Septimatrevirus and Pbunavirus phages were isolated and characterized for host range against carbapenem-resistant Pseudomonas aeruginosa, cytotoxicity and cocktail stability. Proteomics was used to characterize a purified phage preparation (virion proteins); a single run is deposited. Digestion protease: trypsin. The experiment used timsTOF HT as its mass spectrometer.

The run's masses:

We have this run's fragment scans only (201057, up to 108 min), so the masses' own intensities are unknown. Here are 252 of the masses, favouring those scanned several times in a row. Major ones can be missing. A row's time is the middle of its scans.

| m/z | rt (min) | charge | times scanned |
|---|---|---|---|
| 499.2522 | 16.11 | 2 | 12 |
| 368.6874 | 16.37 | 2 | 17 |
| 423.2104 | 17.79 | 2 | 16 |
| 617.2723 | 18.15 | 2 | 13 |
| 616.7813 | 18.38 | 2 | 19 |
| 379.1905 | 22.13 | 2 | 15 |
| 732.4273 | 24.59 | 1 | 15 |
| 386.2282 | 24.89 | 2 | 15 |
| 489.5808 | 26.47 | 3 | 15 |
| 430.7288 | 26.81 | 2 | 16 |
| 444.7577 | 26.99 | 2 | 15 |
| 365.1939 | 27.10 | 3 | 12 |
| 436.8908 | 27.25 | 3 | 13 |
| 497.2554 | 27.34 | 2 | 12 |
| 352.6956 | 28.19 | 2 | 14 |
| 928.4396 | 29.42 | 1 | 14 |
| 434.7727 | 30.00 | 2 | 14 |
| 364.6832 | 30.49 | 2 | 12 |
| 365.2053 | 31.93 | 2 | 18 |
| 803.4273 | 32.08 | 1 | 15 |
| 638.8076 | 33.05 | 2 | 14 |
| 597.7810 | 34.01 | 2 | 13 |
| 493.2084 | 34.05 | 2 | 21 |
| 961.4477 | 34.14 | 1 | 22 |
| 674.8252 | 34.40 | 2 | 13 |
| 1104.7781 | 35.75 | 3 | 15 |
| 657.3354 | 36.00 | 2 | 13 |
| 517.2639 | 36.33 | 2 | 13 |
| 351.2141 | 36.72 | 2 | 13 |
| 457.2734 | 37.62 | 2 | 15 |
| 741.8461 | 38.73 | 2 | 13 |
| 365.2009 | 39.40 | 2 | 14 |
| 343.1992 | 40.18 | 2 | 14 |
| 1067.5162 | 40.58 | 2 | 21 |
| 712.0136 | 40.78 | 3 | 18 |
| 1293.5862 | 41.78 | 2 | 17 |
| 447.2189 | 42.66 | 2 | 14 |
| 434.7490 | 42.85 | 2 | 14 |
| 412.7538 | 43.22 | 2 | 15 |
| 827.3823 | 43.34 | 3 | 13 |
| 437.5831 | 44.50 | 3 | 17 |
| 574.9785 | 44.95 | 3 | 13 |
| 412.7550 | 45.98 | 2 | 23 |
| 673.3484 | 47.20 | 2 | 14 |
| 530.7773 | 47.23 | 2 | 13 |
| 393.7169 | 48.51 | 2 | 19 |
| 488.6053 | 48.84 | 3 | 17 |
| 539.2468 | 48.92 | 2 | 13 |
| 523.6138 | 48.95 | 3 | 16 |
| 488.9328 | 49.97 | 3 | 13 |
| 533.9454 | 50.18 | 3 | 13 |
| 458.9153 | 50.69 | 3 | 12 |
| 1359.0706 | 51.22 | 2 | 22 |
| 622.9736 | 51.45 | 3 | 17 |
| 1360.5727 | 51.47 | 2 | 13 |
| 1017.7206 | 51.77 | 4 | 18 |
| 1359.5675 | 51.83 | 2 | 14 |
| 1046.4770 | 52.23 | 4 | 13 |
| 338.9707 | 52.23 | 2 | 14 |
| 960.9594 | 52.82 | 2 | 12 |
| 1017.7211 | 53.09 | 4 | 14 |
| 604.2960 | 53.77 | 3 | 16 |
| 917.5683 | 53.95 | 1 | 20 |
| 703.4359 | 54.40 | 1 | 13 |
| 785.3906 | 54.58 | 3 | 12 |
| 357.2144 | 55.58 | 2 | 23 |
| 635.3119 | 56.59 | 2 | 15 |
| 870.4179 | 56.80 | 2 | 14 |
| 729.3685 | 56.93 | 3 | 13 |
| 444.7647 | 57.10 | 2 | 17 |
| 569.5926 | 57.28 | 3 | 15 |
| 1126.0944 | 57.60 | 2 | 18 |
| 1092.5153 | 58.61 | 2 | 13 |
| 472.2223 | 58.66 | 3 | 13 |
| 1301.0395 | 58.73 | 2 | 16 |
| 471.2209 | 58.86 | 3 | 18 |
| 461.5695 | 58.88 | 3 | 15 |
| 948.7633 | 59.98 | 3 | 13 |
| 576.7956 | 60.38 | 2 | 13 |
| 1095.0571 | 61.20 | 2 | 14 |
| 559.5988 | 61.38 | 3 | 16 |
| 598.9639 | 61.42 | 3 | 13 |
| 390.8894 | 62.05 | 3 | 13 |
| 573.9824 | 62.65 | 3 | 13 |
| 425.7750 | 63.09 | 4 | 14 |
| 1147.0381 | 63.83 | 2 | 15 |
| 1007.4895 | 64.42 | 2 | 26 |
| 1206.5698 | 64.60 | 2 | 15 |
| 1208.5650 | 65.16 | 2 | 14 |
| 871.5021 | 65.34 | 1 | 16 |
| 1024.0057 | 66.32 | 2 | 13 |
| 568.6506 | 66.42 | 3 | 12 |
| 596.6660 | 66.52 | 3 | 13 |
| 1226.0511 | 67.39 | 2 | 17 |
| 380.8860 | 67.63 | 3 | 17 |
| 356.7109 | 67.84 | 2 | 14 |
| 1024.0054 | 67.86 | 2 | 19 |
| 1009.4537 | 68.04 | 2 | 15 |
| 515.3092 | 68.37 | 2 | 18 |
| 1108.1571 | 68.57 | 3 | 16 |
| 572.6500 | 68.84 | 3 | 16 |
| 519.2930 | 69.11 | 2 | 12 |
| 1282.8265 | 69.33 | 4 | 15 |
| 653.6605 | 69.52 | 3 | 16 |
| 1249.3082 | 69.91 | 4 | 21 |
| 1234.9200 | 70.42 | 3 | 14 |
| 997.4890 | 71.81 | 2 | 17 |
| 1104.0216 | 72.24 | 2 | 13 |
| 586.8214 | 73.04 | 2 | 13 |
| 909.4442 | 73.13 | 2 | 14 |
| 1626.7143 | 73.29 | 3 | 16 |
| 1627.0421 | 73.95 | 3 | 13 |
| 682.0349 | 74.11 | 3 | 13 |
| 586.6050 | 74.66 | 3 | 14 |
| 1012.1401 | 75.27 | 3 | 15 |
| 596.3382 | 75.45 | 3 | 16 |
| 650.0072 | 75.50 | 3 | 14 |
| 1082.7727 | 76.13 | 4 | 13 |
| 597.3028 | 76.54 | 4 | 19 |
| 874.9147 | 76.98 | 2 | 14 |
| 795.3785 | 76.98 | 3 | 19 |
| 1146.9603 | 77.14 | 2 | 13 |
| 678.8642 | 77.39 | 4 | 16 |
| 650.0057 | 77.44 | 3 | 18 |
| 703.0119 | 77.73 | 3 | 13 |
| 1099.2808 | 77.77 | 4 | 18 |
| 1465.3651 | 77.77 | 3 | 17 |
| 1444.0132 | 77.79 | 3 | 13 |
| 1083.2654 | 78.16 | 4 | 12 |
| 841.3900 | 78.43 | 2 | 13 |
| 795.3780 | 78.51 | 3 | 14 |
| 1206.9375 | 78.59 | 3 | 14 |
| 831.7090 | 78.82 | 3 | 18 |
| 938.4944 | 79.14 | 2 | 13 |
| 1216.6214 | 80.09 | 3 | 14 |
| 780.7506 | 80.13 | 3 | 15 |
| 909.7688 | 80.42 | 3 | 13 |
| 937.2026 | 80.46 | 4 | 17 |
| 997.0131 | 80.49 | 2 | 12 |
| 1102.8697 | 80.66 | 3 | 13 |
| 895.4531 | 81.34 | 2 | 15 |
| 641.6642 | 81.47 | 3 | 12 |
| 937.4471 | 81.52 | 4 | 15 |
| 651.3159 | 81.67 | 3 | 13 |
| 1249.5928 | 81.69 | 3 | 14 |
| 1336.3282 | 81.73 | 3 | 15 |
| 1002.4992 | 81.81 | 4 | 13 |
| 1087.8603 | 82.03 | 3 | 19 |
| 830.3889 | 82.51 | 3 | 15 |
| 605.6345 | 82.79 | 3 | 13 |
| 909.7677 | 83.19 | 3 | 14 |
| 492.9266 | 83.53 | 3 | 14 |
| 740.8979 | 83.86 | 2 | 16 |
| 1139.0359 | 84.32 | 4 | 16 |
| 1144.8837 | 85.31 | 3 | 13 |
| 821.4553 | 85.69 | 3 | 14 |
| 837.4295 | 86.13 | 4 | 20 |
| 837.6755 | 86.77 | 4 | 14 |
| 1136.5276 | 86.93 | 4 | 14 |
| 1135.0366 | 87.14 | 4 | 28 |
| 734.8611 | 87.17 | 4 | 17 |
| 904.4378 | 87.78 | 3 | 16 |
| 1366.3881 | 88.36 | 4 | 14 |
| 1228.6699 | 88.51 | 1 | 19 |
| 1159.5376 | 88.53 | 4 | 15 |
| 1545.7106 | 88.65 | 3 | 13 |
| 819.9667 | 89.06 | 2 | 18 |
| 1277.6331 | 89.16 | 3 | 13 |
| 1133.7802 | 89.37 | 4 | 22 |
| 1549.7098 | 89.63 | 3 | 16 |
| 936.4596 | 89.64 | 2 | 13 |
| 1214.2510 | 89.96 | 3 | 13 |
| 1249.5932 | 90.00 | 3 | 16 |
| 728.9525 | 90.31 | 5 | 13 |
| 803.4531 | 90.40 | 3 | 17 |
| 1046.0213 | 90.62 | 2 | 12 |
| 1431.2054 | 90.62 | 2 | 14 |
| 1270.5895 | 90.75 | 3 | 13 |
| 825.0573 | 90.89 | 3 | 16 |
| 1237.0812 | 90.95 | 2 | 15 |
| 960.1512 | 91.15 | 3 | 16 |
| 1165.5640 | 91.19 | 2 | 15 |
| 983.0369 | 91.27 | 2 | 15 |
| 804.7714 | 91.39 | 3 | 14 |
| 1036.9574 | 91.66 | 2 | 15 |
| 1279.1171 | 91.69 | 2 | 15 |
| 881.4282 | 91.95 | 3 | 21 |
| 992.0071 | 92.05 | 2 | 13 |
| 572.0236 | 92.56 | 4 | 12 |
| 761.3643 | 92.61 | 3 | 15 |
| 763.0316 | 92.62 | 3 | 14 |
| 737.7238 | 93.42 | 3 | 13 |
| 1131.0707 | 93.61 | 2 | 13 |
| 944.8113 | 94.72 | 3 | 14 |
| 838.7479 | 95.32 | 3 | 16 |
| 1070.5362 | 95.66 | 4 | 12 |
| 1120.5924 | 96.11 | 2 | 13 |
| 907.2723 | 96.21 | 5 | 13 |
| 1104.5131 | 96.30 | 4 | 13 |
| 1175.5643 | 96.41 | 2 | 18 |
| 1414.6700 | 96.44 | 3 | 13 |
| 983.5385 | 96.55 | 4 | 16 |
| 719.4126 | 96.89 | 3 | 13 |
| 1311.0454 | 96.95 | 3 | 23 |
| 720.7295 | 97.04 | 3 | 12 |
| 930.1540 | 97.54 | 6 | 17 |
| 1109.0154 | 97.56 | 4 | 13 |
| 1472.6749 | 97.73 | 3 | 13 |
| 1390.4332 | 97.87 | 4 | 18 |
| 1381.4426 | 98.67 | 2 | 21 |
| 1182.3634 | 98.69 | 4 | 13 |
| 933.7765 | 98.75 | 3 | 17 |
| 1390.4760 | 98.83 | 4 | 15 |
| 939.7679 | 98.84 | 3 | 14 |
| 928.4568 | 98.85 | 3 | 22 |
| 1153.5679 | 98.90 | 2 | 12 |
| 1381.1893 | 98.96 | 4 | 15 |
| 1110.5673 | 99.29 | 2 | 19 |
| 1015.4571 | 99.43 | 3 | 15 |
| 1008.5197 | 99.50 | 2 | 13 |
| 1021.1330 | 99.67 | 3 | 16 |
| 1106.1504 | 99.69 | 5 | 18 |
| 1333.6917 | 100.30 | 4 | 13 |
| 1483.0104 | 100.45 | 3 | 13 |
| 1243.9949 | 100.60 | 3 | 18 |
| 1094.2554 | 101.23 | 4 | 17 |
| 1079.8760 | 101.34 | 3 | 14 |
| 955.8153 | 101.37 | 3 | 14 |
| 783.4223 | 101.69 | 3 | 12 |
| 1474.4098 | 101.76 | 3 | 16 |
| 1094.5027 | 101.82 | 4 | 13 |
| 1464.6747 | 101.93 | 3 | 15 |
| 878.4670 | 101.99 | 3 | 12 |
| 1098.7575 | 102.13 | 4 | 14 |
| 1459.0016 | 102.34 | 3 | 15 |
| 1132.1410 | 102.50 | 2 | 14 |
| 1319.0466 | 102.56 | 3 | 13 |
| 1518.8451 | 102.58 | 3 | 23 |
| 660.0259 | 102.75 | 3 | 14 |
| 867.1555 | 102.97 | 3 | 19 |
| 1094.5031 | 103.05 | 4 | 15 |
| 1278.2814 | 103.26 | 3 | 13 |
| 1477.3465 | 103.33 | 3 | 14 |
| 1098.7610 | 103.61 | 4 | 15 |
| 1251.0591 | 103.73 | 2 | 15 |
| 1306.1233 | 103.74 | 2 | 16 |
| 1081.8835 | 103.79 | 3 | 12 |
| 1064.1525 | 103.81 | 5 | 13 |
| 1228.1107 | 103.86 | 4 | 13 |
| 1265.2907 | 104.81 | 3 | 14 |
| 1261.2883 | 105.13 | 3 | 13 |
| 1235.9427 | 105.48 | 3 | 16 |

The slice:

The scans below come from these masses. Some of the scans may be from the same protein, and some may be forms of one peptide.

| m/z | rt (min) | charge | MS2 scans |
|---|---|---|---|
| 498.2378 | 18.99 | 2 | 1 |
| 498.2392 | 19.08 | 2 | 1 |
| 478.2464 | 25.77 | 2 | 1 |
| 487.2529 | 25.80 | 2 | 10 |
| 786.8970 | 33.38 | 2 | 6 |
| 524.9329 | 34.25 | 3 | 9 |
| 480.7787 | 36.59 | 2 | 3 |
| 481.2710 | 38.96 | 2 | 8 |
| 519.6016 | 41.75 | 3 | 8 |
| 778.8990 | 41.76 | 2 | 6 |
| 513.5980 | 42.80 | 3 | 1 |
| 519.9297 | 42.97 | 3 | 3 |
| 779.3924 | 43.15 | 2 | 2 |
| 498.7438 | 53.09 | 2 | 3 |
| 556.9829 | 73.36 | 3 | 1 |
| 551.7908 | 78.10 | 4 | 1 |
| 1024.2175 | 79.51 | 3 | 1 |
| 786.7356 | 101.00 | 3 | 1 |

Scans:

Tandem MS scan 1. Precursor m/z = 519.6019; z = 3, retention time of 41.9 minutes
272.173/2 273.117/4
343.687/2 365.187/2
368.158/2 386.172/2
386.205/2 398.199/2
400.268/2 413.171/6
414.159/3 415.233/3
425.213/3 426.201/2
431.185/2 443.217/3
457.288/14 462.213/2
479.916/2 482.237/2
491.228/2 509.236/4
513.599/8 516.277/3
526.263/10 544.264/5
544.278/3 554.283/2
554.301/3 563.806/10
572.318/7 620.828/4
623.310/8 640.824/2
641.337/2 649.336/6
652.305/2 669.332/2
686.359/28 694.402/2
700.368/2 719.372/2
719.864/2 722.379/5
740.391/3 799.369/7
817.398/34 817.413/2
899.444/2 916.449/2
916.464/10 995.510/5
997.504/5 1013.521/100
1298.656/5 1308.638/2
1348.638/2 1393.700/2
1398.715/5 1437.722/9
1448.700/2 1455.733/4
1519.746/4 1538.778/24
Peak identities: y9 at 1013.521, y7 at 817.398, y6 at 686.359, y4 at 457.288, y8 at 916.464, b6-H2O at 526.263, y10^2 at 563.806, y14-H2O at 1437.722, parent-H2O^3 at 513.599, b7-H2O at 623.310, y5 at 572.318, b5-H2O at 413.171, y12^2 at 649.336, b8-H2O at 722.379, y9-H2O at 995.510, y13 at 1398.715, y14 at 1455.733, y11^2 at 620.828, int. TGN at 273.117, y5-H2O at 554.301, b5-NH3 at 414.159, b6 at 544.278, b8 at 740.391, a6 at 516.277, y14-NH3^2 at 719.864, b5 at 431.185, y2 at 272.173, y6^2 at 343.687, y3 at 400.268, y14-H2O^2 at 719.372, y6-NH3 at 669.332, b7 at 641.337, y12-NH3^2 at 640.824, int. TGNL at 386.205, y8-NH3 at 899.444
First choice: TGTGNLPVMNDGKPR
Match probability: 0.99
Next best: none

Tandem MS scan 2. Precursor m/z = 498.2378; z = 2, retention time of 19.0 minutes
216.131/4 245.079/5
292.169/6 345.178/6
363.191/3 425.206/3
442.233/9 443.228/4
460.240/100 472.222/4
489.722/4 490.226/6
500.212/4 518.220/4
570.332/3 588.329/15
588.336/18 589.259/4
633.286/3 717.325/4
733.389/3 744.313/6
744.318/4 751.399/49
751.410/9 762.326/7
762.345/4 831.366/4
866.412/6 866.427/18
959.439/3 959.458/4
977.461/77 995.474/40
Peak identities: y4 at 460.240, y6 at 751.399, parent at 995.474, y5 at 588.336, y7 at 866.427, y4-H2O at 442.233, b6 at 762.326, y3-H2O at 345.178, b2 at 245.079, b4-H2O at 518.220, parent-NH3^2 at 489.722, y2-H2O at 216.131, b6-H2O at 744.318, b7-H2O at 831.366, y6-H2O at 733.389, b5 at 633.286, y3 at 363.191, y5-H2O at 570.332, y7-NH3^2 at 425.206
First choice: EDYKPESK
Match probability: 0.99
Next best: none

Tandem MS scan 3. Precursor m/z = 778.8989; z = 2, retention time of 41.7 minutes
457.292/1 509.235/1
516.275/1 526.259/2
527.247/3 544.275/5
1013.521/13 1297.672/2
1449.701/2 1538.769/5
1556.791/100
Same neutral mass as scan 1, at another charge and at about the same time. Recurring here: scan 1's b6, y4 and y9.
Peak identities: parent at 1556.791, y9 at 1013.521, b6 at 544.275, b6-NH3 at 527.247, y12 at 1297.672, b6-H2O at 526.259, y4 at 457.292, a6 at 516.275
First choice: TGTGNLPVMNDGKPR
Match probability: 0.60
Next best: anything else - 0.40

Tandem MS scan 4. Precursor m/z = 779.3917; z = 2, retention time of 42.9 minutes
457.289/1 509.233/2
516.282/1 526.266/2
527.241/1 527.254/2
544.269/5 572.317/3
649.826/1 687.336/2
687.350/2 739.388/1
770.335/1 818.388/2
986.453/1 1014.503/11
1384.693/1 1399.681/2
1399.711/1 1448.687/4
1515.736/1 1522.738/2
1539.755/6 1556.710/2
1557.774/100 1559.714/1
Against scan 1, the neutral mass is about 0.98 Da heavier. Recurring here: that scan's b6, y4 and y5. Moved by the same mass, divided by the ion's charge: scan 1's y6 to 687.336, y7 to 818.388, y9 to 1014.503, y12^2 to 649.826, y13 to 1399.711.
Peak identities: parent at 1557.774, y9 at 1014.503, b6 at 544.269, y5 at 572.317, y6 at 687.336, b6-H2O at 526.266, y7 at 818.388, y4 at 457.289, y13 at 1399.711, y12^2 at 649.826, b6-NH3 at 527.241, b10 at 986.453
First choice: TGTGNLPVMN(deam)DGKPR
Match probability: 0.99
Next best: none

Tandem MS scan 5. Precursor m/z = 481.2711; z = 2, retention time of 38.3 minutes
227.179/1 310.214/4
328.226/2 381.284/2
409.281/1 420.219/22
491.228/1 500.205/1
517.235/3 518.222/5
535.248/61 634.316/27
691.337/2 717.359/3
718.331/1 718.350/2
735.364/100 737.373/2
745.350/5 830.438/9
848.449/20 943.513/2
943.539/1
Peak identities: y7 at 735.364, y5 at 535.248, y6 at 634.316, y4 at 420.219, y8 at 848.449, y8-H2O at 830.438, y5-NH3 at 518.222, b3-H2O at 310.214, y7-H2O at 717.359, y5-H2O at 517.235, b3 at 328.226, y7-NH3 at 718.331, b4-H2O at 409.281
First choice: ILTVN(deam)GTSR
Match probability: 0.99
Next best: none

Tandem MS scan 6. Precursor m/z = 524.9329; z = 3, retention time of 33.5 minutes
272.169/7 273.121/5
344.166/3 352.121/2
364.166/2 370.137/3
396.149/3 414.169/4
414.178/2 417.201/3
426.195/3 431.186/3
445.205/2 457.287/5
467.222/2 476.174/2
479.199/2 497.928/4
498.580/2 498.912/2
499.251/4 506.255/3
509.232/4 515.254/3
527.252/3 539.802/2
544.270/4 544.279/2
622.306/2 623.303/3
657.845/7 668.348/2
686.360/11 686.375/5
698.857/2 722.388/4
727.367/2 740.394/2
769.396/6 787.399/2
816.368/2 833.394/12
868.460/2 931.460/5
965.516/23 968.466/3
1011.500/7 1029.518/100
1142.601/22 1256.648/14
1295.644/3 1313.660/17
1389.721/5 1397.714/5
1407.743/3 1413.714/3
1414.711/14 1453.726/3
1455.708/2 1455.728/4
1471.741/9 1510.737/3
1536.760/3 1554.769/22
Against scan 1, this peptide measures about 15.99 Da heavier. The peaks in common include that scan's b5, b6, b8, y2, y4 and y6. Shifted by that mass: that scan's y7 to 833.394, y9 to 1029.518, y13 to 1414.711, y14 to 1471.741.
Peak identities: y9 at 1029.518, y9-CH4SO at 965.516, y10 at 1142.601, y12 at 1313.660, y11 at 1256.648, y13 at 1414.711, y7 at 833.394, y6 at 686.360, y14 at 1471.741, y9-H2O at 1011.500, y2 at 272.169, y7-CH4SO at 769.396, y4 at 457.287, int. TGN at 273.121, b5-NH3 at 414.169, b8-H2O at 722.388, b6 at 544.270, y14-CH4SO at 1407.743, b6-NH3 at 527.252, int. PVM(ox) at 344.166, y9^2 at 515.254, y14-H2O at 1453.726, b5 at 431.186, y7^2 at 417.201, y12-H2O at 1295.644, b7-H2O at 623.303, y9-H2O^2 at 506.255, y8-CH4SO at 868.460, y6-H2O at 668.348, y13-H2O^2 at 698.857, y14-H2O^2 at 727.367, b8 at 740.394, y7-NH3 at 816.368
First choice: TGTGNLPVM(ox)NDGKPR
Match probability: 0.99
Next best: none

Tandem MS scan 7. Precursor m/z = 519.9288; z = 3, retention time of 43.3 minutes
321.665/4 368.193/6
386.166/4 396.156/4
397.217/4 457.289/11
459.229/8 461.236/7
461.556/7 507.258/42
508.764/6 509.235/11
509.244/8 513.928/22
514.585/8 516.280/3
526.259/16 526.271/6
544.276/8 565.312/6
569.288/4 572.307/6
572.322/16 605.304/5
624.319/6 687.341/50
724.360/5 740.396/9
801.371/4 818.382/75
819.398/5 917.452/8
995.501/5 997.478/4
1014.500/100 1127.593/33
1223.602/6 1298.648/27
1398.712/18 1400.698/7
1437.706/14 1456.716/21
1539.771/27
Same neutral mass as scan 4, at another charge and at about the same time. Shared peaks include that scan's b6, y4, y5, y6, y7 and y9.
Peak identities: y9 at 1014.500, y7 at 818.382, y6 at 687.341, y10 at 1127.593, y12 at 1298.648, parent-H2O^3 at 513.928, y14 at 1456.716, y5 at 572.322, b6-H2O at 526.259, y4 at 457.289, b8 at 740.396, y8^2 at 459.229, b6 at 544.276, y8 at 917.452, y11-H2O at 1223.602, y9-NH3 at 997.478, y7-NH3 at 801.371, a6 at 516.280
First choice: TGTGNLPVMN(deam)DGKPR
Match probability: 0.99
Next best: none

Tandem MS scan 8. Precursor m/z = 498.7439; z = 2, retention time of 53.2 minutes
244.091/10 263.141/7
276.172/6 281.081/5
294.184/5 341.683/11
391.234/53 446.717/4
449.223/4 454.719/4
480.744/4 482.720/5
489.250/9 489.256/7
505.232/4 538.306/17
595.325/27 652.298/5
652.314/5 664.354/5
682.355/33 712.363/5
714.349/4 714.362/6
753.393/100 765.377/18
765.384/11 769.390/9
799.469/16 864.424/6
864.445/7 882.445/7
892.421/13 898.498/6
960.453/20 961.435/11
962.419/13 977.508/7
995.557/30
Peak identities: y7 at 753.393, y3 at 391.234, y6 at 682.355, y5 at 595.325, y4 at 538.306, y6^2 at 341.683, b2 at 244.091, y8 at 882.445, y2-H2O at 276.172, y8-H2O at 864.424, y2 at 294.184, y6-H2O at 664.354
First choice: NEASGFPFK
Match probability: 0.99
Next best: none

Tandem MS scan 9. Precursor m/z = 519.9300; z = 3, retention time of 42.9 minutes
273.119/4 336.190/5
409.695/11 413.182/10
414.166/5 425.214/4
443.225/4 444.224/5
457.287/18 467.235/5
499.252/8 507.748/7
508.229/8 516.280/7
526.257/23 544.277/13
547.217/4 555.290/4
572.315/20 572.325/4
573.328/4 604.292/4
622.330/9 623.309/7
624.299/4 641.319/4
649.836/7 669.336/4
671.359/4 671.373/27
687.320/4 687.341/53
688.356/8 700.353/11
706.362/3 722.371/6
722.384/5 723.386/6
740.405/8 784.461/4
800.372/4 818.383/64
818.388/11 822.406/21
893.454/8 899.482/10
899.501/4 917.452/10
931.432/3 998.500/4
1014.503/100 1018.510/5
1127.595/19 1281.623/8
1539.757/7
The same neutral mass as scan 4, in a different charge state and at about the same time. Shared peaks include scan 4's b6, y4, y5, y6, y7, y9 and y12^2.
Peak identities: y9 at 1014.503, y7 at 818.383, y6 at 687.341, b6-H2O at 526.257, y5 at 572.315, y10 at 1127.595, y4 at 457.287, b6 at 544.277, y7^2 at 409.695, y13^2 at 700.353, y8 at 917.452, b5-H2O at 413.182, y12-NH3 at 1281.623, b8 at 740.405, y12^2 at 649.836, a6 at 516.280, b7-H2O at 623.309, y9^2 at 507.748, b5-NH3 at 414.166, b8-H2O at 722.384, y13^3 at 467.235, int. TGN at 273.119, b7-NH3 at 624.299, b7 at 641.319, y6-H2O at 669.336, y7-H2O at 800.372, y5-NH3 at 555.290
First choice: TGTGNLPVMN(deam)DGKPR
Match probability: 0.99
Next best: none

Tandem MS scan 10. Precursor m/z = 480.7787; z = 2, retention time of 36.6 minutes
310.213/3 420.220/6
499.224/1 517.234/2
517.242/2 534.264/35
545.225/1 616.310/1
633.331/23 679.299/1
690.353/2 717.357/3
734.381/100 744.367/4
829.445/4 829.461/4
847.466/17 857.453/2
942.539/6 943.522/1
Compared with scan 5, the neutral mass is about 0.98 Da lighter. The peaks in common include scan 5's y4. Moved by the same mass: that scan's y5 to 534.264, y6 to 633.331, y7 to 734.381, y8 to 847.466.
Peak identities: y7 at 734.381, y5 at 534.264, y6 at 633.331, y8 at 847.466, y4 at 420.220, b3-H2O at 310.213, y7-NH3 at 717.357, y5-NH3 at 517.234, y6-NH3 at 616.310
First choice: ILTVNGTSR
Match probability: 0.99
Next best: none

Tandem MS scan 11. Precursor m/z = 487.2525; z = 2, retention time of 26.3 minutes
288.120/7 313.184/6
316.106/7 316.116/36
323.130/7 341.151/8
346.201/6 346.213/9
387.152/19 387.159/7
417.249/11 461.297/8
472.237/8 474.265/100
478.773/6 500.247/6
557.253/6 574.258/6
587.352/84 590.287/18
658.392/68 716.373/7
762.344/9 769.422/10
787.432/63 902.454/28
Peak identities: y5 at 474.265, y6 at 587.352, y7 at 658.392, y8 at 787.432, b3 at 316.116, y9 at 902.454, b4 at 387.152, y4 at 417.249, y8-H2O at 769.422, y3 at 346.213, a3 at 288.120, b6 at 557.253
First choice: ADEALGAAQK
Match probability: 0.99
Next best: none

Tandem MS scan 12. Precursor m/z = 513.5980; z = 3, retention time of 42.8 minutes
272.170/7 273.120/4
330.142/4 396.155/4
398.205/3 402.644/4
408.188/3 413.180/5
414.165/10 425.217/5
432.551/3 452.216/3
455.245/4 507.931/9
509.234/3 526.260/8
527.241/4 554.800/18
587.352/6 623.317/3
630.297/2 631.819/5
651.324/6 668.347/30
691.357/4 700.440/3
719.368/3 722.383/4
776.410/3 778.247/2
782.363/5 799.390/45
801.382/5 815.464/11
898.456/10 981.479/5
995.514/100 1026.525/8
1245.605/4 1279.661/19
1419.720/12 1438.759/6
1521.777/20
Against scan 1, this peptide measures about 18.01 Da lighter. Recurring here: that scan's y2. Shifted by that mass, divided by the ion's charge: that scan's y6 to 668.347, y7 to 799.390, y8 to 898.456, y9 to 995.514, y10^2 to 554.800.
Peak identities: y9 at 995.514, y7 at 799.390, y6 at 668.347, y12 at 1279.661, y10^2 at 554.800, y14-H2O at 1419.720, y8 at 898.456, b5-NH3 at 414.165, b6-H2O at 526.260, y2 at 272.170, y6-NH3 at 651.324, y12-NH3^2 at 631.819, y7-NH3 at 782.363, b5-H2O at 413.180, int. TGN at 273.120, b8-H2O at 722.383, int. GTGN at 330.142, b6-NH3 at 527.241, b7-H2O at 623.317, y14^2 at 719.368
First choice: TGTGNLPVMND(-h2o)GKPR
Match probability: 0.80
Next best: anything else - 0.20

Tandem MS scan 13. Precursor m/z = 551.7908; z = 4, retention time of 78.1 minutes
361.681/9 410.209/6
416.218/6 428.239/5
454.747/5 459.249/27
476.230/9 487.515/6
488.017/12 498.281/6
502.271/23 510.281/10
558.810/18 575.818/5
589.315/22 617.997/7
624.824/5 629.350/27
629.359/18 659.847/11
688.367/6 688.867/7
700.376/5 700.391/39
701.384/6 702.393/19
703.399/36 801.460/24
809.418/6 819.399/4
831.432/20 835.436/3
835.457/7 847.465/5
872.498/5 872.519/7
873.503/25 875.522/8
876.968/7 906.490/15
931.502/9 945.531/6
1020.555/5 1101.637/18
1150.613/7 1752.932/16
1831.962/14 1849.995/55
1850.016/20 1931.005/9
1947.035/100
Peak identities: y18 at 1947.035, y17 at 1849.995, y6 at 700.391, y5 at 629.350, y3 at 459.249, y7 at 831.432, y16 at 1752.932, y17-H2O at 1831.962, int. PGQAR at 510.281, y16^2 at 876.968, y7^2 at 416.218, y18^4 at 487.515
First choice: GAEPPGQARPDIAIMAGLFHR
Match probability: 0.90
Next best: none

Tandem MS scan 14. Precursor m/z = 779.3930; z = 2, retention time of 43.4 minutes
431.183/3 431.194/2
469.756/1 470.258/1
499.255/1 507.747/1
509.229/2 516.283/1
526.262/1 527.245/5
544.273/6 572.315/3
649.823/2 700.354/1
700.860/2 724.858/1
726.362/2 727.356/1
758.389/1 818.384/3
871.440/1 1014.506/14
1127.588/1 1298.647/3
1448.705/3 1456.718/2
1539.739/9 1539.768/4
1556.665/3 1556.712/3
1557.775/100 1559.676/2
Same precursor as scan 4 and at about the same time. The peaks in common include that scan's b6, y5, y7, y9 and y12^2.
Peak identities: parent at 1557.775, y9 at 1014.506, b6 at 544.273, b6-NH3 at 527.245, y7 at 818.384, y12 at 1298.647, b5 at 431.183, y5 at 572.315, y14 at 1456.718, y12^2 at 649.823, y13^2 iso1 at 700.860, b6-H2O at 526.262, y13^2 at 700.354, b9 at 871.440, y10 at 1127.588
First choice: TGTGNLPVMN(deam)DGKPR
Match probability: 0.98
Next best: none

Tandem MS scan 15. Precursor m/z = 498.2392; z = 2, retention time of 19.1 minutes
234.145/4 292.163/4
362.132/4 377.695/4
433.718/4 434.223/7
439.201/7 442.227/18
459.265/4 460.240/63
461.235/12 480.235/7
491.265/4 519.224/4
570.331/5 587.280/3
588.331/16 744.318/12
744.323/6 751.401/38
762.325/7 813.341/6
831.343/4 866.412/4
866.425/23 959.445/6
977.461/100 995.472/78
The same precursor as scan 2 and at about the same time. The peaks in common include scan 2's b6, y4, y5, y6 and y7.
Peak identities: parent at 995.472, y4 at 460.240, y6 at 751.401, y7 at 866.425, y4-H2O at 442.227, y5 at 588.331, b6-H2O at 744.318, b6 at 762.325, y5-H2O at 570.331, y2 at 234.145, y7^2 at 433.718, b7-H2O at 831.343
First choice: EDYKPESK
Match probability: 0.99
Next best: none

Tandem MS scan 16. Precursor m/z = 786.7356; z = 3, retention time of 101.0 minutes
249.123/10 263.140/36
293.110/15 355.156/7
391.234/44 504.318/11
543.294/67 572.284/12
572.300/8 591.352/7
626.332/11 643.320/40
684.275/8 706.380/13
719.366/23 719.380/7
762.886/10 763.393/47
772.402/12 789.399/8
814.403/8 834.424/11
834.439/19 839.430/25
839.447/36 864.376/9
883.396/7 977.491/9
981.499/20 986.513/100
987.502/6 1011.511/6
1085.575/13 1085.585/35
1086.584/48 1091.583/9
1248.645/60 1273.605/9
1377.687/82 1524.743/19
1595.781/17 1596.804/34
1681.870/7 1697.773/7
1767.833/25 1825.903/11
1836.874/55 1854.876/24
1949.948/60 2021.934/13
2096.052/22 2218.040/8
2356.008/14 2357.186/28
Peak identities: b9 at 986.513, b12 at 1377.687, b10^2 at 543.294, b18-H2O at 1949.948, b11 at 1248.645, b17-H2O at 1836.874, y7 at 763.393, y3 at 391.234, b6 at 643.320, b8 at 839.447, y2 at 263.140, b16 at 1767.833, b17 at 1854.876, b19 at 2096.052, y9 at 981.499, b13 at 1524.743, y8 at 834.439, b14 at 1595.781, b10 at 1085.575, y6 at 706.380, b5 at 572.284, y4 at 504.318, b13^2 at 762.886, y11 at 1273.605, b14-H2O^2 at 789.399, y5 at 591.352
First choice: HSLSFAPVFVYEFAGDSIKPF
Match probability: 0.99
Next best: none

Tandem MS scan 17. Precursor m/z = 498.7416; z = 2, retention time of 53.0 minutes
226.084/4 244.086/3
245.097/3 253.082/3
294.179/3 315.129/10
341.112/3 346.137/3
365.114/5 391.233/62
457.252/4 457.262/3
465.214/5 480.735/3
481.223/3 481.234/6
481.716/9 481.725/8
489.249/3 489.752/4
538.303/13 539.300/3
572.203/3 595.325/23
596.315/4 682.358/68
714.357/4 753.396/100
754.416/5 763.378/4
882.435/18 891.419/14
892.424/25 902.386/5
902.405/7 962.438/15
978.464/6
The same precursor as scan 8 and at about the same time. The peaks in common include scan 8's y2, y3, y4, y5, y6, y7 and y8.
Peak identities: y7 at 753.396, y6 at 682.358, y3 at 391.233, y5 at 595.325, y8 at 882.435, y4 at 538.303, b3 at 315.129, b2-H2O at 226.084, y2 at 294.179
First choice: NEASGFPFK
Match probability: 0.99
Next best: none

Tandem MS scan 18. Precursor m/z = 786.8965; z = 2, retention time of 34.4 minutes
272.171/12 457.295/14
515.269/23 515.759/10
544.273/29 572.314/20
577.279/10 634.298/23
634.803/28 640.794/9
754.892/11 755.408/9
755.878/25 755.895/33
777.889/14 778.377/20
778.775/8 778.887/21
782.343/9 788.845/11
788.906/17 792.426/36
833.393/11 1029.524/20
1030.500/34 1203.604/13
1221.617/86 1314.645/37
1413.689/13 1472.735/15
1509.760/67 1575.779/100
The same neutral mass as scan 6, in a different charge state. Recurring here: that scan's b6, y2, y4, y7 and y9.
Peak identities: b6 at 544.273, y9^2 at 515.269, y5 at 572.314, parent-NH3^2 at 778.377, y9 at 1029.524, y4 at 457.295, parent-H2O^2 at 777.889, y2 at 272.171, parent-CH4SO^2 at 754.892, y7 at 833.393
First choice: TGTGNLPVM(ox)NDGKPR
Match probability: 0.90
Next best: none

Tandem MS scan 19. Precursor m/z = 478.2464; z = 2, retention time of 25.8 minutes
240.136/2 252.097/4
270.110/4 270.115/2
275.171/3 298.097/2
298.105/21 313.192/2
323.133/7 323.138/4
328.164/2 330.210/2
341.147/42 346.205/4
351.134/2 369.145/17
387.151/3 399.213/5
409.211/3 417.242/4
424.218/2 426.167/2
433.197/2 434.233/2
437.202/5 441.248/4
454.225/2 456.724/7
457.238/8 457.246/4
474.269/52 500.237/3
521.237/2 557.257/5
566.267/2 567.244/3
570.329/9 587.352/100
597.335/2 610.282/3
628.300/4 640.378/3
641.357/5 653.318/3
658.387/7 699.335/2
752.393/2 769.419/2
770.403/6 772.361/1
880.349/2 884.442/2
Peak identities: y6 at 587.352, y5 at 474.269, a4 at 341.147, b3 at 298.105, b4 at 369.145, y6-NH3 at 570.329, y5-NH3 at 457.238, y7 at 658.387, y8-NH3 at 770.403, y7-NH3 at 641.357, y3 at 346.205, a3 at 270.110, y4 at 417.242, b7 at 610.282, y2 at 275.171, b6-H2O at 521.237, y9 at 884.442, b4-H2O at 351.134, y8-H2O at 769.419
First choice: AD(-h2o)EALGAAQK
Match probability: 0.50
Next best: ADE(-h2o)ALGAAQK - 0.40

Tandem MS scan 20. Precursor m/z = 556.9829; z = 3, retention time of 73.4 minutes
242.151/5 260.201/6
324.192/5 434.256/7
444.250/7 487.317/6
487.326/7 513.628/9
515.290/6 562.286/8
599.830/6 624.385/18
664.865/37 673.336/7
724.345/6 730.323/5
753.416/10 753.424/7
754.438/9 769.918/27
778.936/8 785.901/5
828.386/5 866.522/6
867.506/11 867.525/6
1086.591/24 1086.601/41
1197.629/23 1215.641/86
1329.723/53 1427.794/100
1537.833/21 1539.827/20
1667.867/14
Peak identities: y12 at 1427.794, y10 at 1215.641, y11^2 at 664.865, y13-NH3^2 at 769.918, y9 at 1086.591, y10-H2O at 1197.629, y13-H2O at 1537.833, y5 at 624.385, b13-NH3^2 at 753.416, y4 at 487.326, y6 at 753.424, y8^2 at 515.290, y2 at 260.201, y7 at 866.522, b2 at 242.151, b3-NH3 at 324.192
First choice: LQVIEGYLEHVQIK
Match probability: 0.99
Next best: none

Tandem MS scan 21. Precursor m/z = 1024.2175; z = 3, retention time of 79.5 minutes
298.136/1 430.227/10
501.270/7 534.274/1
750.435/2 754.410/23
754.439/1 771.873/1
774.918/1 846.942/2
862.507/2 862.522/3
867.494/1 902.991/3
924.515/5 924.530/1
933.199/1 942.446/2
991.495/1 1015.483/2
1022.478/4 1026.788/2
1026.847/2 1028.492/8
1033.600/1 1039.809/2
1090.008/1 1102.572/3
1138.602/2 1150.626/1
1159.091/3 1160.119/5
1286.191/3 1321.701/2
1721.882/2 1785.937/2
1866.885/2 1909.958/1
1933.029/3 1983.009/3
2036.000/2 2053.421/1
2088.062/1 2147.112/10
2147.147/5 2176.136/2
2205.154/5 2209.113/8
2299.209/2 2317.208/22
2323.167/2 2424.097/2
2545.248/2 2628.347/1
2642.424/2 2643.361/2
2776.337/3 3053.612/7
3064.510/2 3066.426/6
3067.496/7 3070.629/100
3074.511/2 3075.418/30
Peak identities: parent at 3070.629, y8 at 754.410, b22 at 2317.208, b20 at 2147.112, y4 at 430.227, y22 at 2209.113, y5 at 501.270, y10 at 924.515, b21^2 at 1102.572, b22^2 at 1159.091, b18 at 1933.029, b8 at 862.522, y20 at 1983.009, b17^2 at 902.991, b22-H2O at 2299.209, y12 at 1138.602, y9 at 867.494
First choice: TLLHQGVIPEPTYGGQLQDVGIPGVAPEGK
Match probability: 0.90
Next best: none

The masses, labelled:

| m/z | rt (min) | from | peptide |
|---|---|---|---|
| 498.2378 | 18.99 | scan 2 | EDYKPESK |
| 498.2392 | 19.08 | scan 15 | EDYKPESK |
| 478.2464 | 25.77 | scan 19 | AD(-h2o)EALGAAQK (site uncertain) |
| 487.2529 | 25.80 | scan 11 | ADEALGAAQK |
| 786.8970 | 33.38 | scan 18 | TGTGNLPVM(ox)NDGKPR |
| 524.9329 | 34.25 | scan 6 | TGTGNLPVM(ox)NDGKPR |
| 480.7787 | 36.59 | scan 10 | ILTVNGTSR |
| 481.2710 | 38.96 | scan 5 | ILTVN(deam)GTSR |
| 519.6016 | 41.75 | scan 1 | TGTGNLPVMNDGKPR |
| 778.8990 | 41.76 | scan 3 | TGTGNLPVMNDGKPR (uncertain) |
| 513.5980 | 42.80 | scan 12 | TGTGNLPVMND(-h2o)GKPR (uncertain) |
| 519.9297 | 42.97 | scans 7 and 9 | TGTGNLPVMN(deam)DGKPR |
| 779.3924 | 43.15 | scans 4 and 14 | TGTGNLPVMN(deam)DGKPR |
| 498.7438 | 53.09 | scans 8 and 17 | NEASGFPFK |
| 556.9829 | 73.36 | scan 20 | LQVIEGYLEHVQIK |
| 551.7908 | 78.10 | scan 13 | GAEPPGQARPDIAIMAGLFHR |
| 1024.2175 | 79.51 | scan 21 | TLLHQGVIPEPTYGGQLQDVGIPGVAPEGK |
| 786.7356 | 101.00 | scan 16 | HSLSFAPVFVYEFAGDSIKPF |